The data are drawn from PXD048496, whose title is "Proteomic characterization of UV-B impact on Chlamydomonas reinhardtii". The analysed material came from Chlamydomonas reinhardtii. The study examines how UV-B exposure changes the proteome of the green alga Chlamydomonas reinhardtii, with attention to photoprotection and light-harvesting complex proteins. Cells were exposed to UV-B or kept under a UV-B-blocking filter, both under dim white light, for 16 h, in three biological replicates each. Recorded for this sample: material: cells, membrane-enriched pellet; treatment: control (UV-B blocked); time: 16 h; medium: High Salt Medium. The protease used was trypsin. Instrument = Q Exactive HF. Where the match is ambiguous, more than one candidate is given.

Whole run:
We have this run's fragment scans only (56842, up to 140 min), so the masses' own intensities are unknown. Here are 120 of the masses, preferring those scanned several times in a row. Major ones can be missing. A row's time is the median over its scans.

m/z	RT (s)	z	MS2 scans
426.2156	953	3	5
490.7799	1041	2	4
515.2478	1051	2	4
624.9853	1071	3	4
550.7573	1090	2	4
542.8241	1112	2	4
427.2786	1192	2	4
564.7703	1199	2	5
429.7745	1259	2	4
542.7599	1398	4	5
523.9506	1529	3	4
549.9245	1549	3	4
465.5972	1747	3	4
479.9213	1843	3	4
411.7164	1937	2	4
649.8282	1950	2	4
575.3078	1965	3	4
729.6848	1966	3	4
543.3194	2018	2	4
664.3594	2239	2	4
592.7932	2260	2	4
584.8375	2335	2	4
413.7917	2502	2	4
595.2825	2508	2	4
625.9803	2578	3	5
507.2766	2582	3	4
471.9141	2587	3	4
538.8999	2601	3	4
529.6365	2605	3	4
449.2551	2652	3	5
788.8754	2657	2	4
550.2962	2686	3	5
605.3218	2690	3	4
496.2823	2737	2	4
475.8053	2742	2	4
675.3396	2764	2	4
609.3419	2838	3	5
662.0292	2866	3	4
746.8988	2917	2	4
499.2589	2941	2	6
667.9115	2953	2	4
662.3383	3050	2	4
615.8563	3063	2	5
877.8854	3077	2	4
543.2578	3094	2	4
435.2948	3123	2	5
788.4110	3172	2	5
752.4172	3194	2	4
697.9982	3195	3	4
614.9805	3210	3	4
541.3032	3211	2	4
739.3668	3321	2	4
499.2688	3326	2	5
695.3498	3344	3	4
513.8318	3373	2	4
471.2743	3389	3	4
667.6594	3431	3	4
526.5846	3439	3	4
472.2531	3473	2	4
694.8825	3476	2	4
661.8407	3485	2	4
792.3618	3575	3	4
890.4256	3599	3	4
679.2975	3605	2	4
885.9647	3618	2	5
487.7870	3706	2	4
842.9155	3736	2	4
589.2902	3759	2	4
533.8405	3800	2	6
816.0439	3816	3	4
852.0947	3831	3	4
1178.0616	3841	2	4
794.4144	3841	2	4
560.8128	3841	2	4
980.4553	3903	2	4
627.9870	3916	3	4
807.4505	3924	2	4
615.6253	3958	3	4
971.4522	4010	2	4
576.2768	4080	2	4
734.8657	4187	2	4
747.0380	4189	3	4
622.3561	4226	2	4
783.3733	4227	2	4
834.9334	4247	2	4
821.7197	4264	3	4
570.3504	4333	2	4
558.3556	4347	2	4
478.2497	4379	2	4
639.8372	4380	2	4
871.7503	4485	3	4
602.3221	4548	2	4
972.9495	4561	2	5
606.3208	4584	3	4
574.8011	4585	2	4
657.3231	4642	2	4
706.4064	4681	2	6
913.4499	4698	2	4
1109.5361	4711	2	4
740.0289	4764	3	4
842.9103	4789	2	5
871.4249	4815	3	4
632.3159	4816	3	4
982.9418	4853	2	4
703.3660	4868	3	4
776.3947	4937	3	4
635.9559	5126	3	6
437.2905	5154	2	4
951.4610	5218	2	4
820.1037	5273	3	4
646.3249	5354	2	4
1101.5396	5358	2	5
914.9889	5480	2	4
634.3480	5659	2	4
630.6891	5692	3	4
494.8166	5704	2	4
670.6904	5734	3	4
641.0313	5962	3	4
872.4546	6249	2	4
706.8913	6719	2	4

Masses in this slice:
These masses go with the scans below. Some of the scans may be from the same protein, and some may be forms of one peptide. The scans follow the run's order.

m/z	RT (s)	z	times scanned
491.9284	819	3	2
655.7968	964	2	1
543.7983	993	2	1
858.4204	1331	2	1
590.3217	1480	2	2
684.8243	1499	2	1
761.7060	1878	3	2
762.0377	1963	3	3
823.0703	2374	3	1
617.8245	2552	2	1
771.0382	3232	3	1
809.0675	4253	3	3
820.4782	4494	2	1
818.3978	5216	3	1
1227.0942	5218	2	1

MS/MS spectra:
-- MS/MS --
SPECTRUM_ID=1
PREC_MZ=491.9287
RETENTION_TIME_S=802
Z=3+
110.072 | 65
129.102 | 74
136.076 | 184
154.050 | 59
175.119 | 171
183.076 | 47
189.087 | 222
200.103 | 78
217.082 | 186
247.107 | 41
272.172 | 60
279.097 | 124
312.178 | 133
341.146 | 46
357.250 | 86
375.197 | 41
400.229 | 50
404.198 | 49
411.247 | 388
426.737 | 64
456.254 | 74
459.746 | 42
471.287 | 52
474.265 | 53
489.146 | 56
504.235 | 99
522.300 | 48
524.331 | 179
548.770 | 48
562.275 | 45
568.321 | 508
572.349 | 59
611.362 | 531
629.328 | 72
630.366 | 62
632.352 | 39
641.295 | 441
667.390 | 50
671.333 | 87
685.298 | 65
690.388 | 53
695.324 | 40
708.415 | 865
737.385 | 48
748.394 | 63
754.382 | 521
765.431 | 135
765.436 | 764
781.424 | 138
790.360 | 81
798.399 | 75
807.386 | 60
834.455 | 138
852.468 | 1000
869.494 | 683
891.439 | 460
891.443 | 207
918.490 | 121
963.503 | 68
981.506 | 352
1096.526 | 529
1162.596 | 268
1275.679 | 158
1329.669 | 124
Best candidate: LWQQHNVPAPQR, 90%
From: HECT-type E3 ubiquitin transferase (CHLRE_01g012450v5, A0A2K3E5J0)
Fragment annotation:
imm. H	110.072
y1	175.119
a2	272.172
y3	400.229
b6++	404.198
y8++	459.746
y5	568.321
y6	667.390
precursor++	737.385
y7	781.424
b6-NH3	790.360
b6	807.386
y8	918.490
Further peaks fit a co-eluting peptide: SEYDESGPSIVHR (3+), giving b2 217.082, y2 312.178, y3 411.247, y4 524.331, y5 611.362, y6 708.415, y7 765.436, y8 852.468, y9 981.506

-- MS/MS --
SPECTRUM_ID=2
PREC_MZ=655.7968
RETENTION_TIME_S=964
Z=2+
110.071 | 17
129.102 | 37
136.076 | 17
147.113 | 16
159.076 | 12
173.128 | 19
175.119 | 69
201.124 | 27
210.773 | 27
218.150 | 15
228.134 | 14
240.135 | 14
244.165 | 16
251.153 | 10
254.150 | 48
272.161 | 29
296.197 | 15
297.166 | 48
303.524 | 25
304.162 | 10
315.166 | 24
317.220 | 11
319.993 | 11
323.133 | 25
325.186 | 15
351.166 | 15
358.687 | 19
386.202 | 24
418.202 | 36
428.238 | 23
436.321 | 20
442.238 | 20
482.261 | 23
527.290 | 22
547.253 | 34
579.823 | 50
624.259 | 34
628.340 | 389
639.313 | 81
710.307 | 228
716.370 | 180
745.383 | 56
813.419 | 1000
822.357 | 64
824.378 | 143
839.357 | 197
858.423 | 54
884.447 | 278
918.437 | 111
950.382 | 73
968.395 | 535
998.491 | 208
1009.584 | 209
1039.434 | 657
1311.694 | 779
Best candidate: ASLAEEYENER, 99%
From: SAM domain-containing protein (CHLRE_16g687182v5, A0A2K3CW56)
Fragment annotation:
imm. Y	136.076
b2	159.076
y1	175.119
a3	244.165
b3-H2O	254.150
b3	272.161
y2	304.162
b4-H2O	325.186
y3	418.202
y4	547.253
y5	710.307
y6	839.357
y7-H2O	950.382
y7	968.395
y8	1039.434

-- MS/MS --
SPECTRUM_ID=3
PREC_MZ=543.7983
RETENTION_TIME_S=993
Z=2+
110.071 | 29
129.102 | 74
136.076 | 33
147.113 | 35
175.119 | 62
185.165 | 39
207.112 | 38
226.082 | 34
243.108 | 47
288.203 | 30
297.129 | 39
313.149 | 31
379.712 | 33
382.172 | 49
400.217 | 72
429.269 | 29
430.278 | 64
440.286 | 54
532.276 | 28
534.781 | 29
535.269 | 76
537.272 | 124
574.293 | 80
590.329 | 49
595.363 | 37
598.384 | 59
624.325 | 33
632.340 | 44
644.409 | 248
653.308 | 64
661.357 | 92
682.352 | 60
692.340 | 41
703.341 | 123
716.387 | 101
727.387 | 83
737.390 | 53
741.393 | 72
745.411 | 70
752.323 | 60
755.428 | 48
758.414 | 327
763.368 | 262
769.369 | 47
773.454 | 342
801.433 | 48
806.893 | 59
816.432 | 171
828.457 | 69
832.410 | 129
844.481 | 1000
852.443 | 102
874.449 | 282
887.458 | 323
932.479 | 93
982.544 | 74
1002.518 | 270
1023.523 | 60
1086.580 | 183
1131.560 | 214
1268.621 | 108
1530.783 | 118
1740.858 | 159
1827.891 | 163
Best candidate: NQAETIAAIR, 99%
From: SAM domain-containing protein (CHLRE_16g687182v5, A0A2K3CW56)
Fragment annotation:
y1	175.119
b2-NH3	226.082
b2	243.108
y2	288.203
y4	430.278
y6	644.409
y7	773.454
y8	844.481

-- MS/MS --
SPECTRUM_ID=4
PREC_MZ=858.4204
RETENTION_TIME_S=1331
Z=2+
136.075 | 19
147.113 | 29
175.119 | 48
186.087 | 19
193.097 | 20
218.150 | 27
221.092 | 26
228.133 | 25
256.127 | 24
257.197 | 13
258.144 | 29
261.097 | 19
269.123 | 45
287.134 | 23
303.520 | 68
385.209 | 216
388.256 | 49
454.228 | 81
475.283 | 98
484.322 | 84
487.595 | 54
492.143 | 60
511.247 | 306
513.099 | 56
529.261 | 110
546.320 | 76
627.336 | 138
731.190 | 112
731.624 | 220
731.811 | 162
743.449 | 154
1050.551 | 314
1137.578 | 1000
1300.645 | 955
Best candidate: ANTEYSGYSATSPVIR, 90%
From: HECT-type E3 ubiquitin transferase (CHLRE_01g012450v5, A0A2K3E5J0)
Fragment annotation:
imm. Y	136.075
y1	175.119
b2	186.087
internal GY-CO	193.097
internal GY	221.092
b3-H2O	269.123
b3	287.134
internal TSPV	385.209
y4	484.322
y7	743.449
y10	1050.551
y11	1137.578
y12	1300.645

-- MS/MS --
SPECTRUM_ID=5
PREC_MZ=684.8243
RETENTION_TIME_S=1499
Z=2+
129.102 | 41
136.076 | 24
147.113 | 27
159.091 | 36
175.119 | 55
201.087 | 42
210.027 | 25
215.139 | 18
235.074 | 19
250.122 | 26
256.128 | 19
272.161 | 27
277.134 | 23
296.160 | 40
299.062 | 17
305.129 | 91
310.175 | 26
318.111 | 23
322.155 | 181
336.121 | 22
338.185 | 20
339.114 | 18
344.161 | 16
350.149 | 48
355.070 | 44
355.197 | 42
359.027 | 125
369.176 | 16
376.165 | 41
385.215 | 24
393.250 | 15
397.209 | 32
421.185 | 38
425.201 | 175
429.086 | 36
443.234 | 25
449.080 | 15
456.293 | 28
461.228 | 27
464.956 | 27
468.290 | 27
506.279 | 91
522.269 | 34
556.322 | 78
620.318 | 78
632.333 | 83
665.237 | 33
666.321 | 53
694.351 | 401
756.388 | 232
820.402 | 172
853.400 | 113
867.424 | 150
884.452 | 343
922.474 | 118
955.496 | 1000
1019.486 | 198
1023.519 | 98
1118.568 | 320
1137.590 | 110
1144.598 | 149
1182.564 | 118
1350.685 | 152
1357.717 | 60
Best candidate: WYAQAELM(+15.99)NAR, 99%
From: Chlorophyll a-b binding protein, chloroplastic (LhcI-1, Q75VZ0)
Fragment annotation:
imm. Y	136.076
imm. W	159.091
y1	175.119
a2	322.155
b2	350.149
b3	421.185
y4-CH4SO	443.234
y5-CH4SO	556.322
y5	620.318
y7	820.402
y8-CH4SO	884.452
y9-CH4SO	955.496
y9	1019.486
y10	1182.564

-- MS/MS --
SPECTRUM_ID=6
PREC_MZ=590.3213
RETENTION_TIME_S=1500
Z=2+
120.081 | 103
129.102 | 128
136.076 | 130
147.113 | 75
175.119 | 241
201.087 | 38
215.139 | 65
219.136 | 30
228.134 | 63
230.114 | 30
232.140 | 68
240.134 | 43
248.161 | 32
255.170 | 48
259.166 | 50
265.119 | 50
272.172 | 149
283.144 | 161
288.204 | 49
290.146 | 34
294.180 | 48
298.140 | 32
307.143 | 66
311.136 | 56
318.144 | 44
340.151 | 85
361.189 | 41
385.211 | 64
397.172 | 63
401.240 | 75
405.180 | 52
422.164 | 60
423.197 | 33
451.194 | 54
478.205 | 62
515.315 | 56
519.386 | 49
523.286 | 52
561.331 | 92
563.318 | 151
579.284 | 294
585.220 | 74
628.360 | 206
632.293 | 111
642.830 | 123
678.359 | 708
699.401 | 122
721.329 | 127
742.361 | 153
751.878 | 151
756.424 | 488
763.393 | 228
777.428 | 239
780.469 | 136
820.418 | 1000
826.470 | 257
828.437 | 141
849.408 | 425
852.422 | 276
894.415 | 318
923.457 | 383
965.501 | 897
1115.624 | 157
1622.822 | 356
Best candidate: LTSTVVFAEGR, 99%
From: HotDog ACOT-type domain-containing protein (CHLRE_01g037350v5, A0A2K3E750)
Fragment annotation:
imm. F	120.081
y1	175.119
b2	215.139
y2	232.140
y5++	290.146
y3	361.189
b4-H2O	385.211
internal FAEG	405.180
y5	579.284
y6	678.359
y7	777.428
y9	965.501

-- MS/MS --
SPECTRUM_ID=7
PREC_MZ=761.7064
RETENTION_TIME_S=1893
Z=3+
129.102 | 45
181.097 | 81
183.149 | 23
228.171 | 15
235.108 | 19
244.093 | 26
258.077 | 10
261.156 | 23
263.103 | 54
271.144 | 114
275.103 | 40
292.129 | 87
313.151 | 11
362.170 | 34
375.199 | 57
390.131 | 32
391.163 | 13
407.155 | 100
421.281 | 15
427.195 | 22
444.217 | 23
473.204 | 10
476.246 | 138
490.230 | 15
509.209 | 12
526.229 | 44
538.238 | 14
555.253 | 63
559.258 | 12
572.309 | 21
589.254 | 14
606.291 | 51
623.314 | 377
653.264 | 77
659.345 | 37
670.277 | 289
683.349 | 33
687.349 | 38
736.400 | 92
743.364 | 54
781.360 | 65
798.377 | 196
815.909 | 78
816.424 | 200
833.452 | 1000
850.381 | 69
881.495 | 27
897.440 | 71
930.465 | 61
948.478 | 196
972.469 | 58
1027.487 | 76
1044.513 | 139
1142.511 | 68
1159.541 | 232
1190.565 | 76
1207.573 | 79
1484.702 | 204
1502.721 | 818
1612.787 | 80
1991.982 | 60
Best candidate: YQDFVKPGSANQDPIFTNNK, 99%
From: Chlorophyll a-b binding protein, chloroplastic (LhcI-1, Q75VZ0)
Fragment annotation:
y1-H2O	129.102
internal VK	228.171
internal DF-CO	235.108
internal QD	244.093
y2	261.156
internal DF	263.103
b2-NH3	275.103
b2	292.129
internal PGSA	313.151
internal DFV	362.170
y3	375.199
b3-NH3	390.131
internal QDF	391.163
b3	407.155
internal PGSAN	427.195
y4	476.246
internal QDFV	490.230
internal PGSANQ	555.253
y5-NH3	606.291
y5	623.314
internal PIFTNN	687.349
y6	736.400
y15++	815.909
y7-NH3	816.424
y7	833.452
y8-H2O	930.465
y8	948.478
b11	1207.573
y14-H2O	1484.702
y14	1502.721
y18	1991.982

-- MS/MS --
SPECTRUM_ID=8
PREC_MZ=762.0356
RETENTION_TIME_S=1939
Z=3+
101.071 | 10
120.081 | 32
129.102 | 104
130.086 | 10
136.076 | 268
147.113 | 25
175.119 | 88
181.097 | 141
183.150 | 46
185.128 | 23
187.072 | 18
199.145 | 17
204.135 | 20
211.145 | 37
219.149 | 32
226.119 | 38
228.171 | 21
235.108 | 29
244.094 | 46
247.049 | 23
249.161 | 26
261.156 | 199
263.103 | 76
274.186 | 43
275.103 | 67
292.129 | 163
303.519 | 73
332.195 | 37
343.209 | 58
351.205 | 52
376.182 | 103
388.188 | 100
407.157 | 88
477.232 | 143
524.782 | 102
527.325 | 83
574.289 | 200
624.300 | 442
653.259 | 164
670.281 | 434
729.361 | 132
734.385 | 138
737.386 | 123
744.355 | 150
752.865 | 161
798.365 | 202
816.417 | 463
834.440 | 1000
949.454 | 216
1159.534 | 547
Relative to scan 7, the neutral mass is about 0.99 Da heavier. The peaks in common include scan 7's b2, b3 and y2. Shifted by that mass: that scan's y3 to 376.182, y4 to 477.232, y5 to 624.300, y6 to 737.386, y7 to 834.440.
Best candidate: YQDFVKPGSANQDPIFTN(+0.98)NK, 90%; alternatively YQDFVKPGSANQDPIFTNN(+0.98)K, 5%
From: Chlorophyll a-b binding protein, chloroplastic (LhcI-1, Q75VZ0)
Fragment annotation (first sequence):
imm. Q	101.071
imm. F	120.081
y1-H2O	129.102
y1-NH3	130.086
imm. Y	136.076
y1	147.113
internal PI-CO	183.150
internal PI	211.145
internal VK	228.171
internal DF-CO	235.108
internal QD	244.094
y2	261.156
internal DF	263.103
b2-NH3	275.103
b2	292.129
y3	376.182
b3	407.157
y4	477.232
internal PIFTN(+0.98)	574.289
y5	624.300
y6	737.386
y15++	816.417
y7	834.440
y8	949.454

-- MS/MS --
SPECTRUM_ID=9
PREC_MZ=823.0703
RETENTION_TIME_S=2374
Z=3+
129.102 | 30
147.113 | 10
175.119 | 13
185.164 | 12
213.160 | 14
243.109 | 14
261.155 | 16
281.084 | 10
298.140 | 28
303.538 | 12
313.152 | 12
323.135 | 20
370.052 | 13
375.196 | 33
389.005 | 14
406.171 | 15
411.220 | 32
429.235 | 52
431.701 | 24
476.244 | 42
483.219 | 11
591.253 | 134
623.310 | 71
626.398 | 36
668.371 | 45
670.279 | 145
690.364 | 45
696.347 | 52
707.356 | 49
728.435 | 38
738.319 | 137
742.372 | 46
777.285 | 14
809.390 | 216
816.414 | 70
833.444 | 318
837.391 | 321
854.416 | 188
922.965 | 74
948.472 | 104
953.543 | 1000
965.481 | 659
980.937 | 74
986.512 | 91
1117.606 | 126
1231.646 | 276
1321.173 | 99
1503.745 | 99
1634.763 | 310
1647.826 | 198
Against scan 7, the neutral mass is about 184.09 Da heavier. Shared peaks include that scan's y2, y3, y4, y5, y7 and y8. Shifted by that mass: scan 7's b3 to 591.253 (b4 here).
Best candidate: (+27.99)-RYQDFVKPGSANQDPIFTNNK, 85%
From: Chlorophyll a-b binding protein, chloroplastic (LhcI-1, Q75VZ0)
Fragment annotation:
y1-H2O	129.102
y1	147.113
internal NQ	243.109
y2	261.155
internal PGSA	313.152
y3	375.196
y4	476.244
b4	591.253
y5	623.310
b12++	696.347
b5	738.319
a6	809.390
y7-NH3	816.414
y7	833.444
b6	837.391
b16++	922.965
y8	948.472
b7	965.481
b14	1634.763

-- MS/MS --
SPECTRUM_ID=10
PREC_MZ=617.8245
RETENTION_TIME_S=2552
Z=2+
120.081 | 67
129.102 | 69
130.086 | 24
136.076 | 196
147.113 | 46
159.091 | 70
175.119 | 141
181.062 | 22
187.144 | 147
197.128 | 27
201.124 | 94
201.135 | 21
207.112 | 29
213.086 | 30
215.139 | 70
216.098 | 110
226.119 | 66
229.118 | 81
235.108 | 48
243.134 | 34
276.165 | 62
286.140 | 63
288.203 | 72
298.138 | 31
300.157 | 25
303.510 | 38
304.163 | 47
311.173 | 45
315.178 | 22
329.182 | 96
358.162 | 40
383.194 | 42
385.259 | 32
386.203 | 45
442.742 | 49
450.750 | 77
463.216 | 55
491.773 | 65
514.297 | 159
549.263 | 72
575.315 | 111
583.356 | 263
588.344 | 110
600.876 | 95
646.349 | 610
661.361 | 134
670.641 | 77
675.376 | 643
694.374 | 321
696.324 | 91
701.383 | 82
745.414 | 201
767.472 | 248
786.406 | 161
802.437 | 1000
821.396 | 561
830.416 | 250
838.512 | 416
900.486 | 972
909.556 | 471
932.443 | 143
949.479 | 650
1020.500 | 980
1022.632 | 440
Best candidate: LGDFGVAASLER, 98%
From: Protein kinase domain-containing protein (CHLRE_03g164900v5, A0A2K3DWM7)
Fragment annotation:
imm. F	120.081
y1	175.119
b3	286.140
y2	304.163
y5	575.315
y6	646.349
y7	745.414
y8	802.437

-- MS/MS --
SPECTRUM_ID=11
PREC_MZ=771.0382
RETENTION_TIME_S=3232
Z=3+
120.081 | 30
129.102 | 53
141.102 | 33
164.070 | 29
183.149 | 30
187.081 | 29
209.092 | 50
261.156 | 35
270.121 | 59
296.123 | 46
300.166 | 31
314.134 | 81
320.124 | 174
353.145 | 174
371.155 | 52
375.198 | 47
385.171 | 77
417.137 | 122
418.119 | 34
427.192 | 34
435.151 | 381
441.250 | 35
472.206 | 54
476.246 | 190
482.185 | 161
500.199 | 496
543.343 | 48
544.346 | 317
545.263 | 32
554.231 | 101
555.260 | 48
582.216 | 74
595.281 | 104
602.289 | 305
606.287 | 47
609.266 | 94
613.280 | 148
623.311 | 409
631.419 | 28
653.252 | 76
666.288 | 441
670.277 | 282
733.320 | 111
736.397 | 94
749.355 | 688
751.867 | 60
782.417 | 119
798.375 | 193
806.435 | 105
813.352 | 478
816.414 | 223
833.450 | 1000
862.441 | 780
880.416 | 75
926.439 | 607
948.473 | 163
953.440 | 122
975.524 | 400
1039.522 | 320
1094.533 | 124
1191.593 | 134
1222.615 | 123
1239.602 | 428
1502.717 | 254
Relative to scan 7, the neutral mass is about 28.00 Da heavier. The peaks in common include that scan's y2, y3, y4, y5, y6, y7, y8 and y14. Shifted by that mass: scan 7's b2 to 320.124, b3 to 435.151.
Best candidate: (+27.99)-YQDFVKPGSANQDPIFTNNK, 90%
From: Chlorophyll a-b binding protein, chloroplastic (LhcI-1, Q75VZ0)
Fragment annotation:
imm. F	120.081
y1-H2O	129.102
a1	164.070
y2	261.156
b2	320.124
y3	375.198
b3-H2O	417.137
b3-NH3	418.119
internal PGSAN	427.192
b3	435.151
y4	476.246
b4	582.216
y5-NH3	606.287
y5	623.311
y6	736.397
y14++	751.867
y7-NH3	816.414
y7	833.450
y8	948.473
y14	1502.717

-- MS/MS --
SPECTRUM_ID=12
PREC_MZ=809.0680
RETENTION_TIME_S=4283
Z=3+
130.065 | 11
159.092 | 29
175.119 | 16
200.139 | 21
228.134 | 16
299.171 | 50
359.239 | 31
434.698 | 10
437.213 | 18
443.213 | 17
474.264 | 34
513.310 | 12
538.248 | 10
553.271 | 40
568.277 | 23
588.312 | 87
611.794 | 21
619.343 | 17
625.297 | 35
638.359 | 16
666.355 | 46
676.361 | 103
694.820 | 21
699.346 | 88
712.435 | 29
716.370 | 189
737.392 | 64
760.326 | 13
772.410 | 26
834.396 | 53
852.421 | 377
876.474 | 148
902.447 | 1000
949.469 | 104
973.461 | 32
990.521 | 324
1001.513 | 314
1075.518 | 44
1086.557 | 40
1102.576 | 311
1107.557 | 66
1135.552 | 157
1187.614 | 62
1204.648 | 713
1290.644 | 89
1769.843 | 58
Best candidate: NLSTHLADPWSTTVWQNDLAR, 99%
From: Chlorophyll a-b binding protein, chloroplastic (LhcI-1, Q75VZ0)
Fragment annotation:
imm. W	159.092
y1	175.119
a2	200.139
b2	228.134
y3	359.239
internal HLAD	437.213
y7-NH3++	443.213
y4	474.264
b5	553.271
b10++	568.277
y5	588.312
b11++	611.794
a6	638.359
b6	666.355
y6-NH3	699.346
y6	716.370
b7	737.392
b8-H2O	834.396
b8	852.421
y7	902.447
b9	949.469
y8	1001.513
y9	1102.576
a10	1107.557
b10	1135.552
y11	1290.644

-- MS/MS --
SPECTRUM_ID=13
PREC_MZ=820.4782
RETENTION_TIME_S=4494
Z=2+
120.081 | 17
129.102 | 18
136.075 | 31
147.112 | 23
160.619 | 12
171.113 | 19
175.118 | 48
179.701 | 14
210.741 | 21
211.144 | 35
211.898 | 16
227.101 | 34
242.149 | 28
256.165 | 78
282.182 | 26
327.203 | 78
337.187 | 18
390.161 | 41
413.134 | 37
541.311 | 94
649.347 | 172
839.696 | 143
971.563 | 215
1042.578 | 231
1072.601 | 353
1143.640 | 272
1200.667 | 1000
Best candidate: AALALGTANQLTNILR, 90%
From: 15-cis-phytoene synthase (PSY, Q6J214)
Fragment annotation:
internal LG	171.113
y1	175.118
internal QL	242.149
b3	256.165
b4	327.203
y8	971.563
y10	1143.640
y11	1200.667

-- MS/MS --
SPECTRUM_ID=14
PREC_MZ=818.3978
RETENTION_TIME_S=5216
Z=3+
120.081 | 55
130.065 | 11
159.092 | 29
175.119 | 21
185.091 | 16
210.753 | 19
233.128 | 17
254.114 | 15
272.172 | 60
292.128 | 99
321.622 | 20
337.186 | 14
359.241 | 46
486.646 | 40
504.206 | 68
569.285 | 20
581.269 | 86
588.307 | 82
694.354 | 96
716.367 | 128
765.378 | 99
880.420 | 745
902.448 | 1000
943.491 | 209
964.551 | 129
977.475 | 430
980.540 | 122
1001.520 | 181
Relative to scan 12, the neutral mass is about 27.99 Da heavier. Shared peaks include that scan's y1, y3, y5, y6, y7 and y8. Moved by the same mass: scan 12's b5 to 581.269, b6 to 694.354, b8 to 880.420, b9 to 977.475.
Best candidate: (+27.99)-NLSTHLADPWSTTVWQNDLAR, 85%
From: Chlorophyll a-b binding protein, chloroplastic (LhcI-1, Q75VZ0)
Fragment annotation:
imm. W	159.092
y1	175.119
y3	359.241
b5	581.269
y5	588.307
b6	694.354
y6	716.367
b8	880.420
y7	902.448
b9	977.475
y8	1001.520

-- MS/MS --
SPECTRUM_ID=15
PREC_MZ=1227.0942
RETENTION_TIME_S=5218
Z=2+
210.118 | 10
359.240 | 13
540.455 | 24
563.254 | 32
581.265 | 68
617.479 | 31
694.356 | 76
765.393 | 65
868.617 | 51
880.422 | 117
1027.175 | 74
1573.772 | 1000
Best candidate: (+27.99)-NLSTHLADPWSTTVWQNDLAR, 35%
From: Chlorophyll a-b binding protein, chloroplastic (LhcI-1, Q75VZ0), if the peptide is right
Fragment annotation:
y3	359.240
b5-H2O	563.254
b5	581.265
b6	694.356
b7	765.393
b8	880.422
y13	1573.772

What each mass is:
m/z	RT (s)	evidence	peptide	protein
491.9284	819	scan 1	LWQQHNVPAPQR	HECT-type E3 ubiquitin transferase (A0A2K3E5J0)
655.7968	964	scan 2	ASLAEEYENER	SAM domain-containing protein (A0A2K3CW56)
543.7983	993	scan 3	NQAETIAAIR	SAM domain-containing protein (A0A2K3CW56)
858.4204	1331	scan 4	ANTEYSGYSATSPVIR	HECT-type E3 ubiquitin transferase (A0A2K3E5J0)
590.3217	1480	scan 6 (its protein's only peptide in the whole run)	LTSTVVFAEGR	HotDog ACOT-type domain-containing protein (A0A2K3E750) (rests on one peptide)
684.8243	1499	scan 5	WYAQAELM(+15.99)NAR	LhcI-1
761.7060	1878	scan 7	YQDFVKPGSANQDPIFTNNK	LhcI-1
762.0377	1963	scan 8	YQDFVKPGSANQDPIFTN(+0.98)NK (site uncertain)	LhcI-1
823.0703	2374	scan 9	(+27.99)-RYQDFVKPGSANQDPIFTNNK	LhcI-1
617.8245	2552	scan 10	LGDFGVAASLER	Protein kinase domain-containing protein (A0A2K3DWM7)
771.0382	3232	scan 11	(+27.99)-YQDFVKPGSANQDPIFTNNK	LhcI-1
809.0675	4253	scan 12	NLSTHLADPWSTTVWQNDLAR	LhcI-1
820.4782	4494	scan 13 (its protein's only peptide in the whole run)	AALALGTANQLTNILR	PSY (rests on one peptide)
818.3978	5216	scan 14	(+27.99)-NLSTHLADPWSTTVWQNDLAR	LhcI-1
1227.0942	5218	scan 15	(+27.99)-NLSTHLADPWSTTVWQNDLAR (only a guess)	LhcI-1, if the peptide is right

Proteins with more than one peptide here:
- Scans 1 and 4: 2 peptides of HECT-type E3 ubiquitin transferase (CHLRE_01g012450v5, A0A2K3E5J0). These scans cover residues 235-246 and 5437-5452 of its 5547 residues.
- Scans 2 and 3: 2 peptides of SAM domain-containing protein (CHLRE_16g687182v5, A0A2K3CW56). These scans cover residues 37-47 and 273-282 of its 586 residues.
- Scans 5, 7, 8, 9, 11, 12 and 14: 4 peptides of Chlorophyll a-b binding protein, chloroplastic (LhcI-1, Q75VZ0). These scans cover residues 95-105, 164-184 and 243-263 of its 264 residues. Scan 15 may belong here too.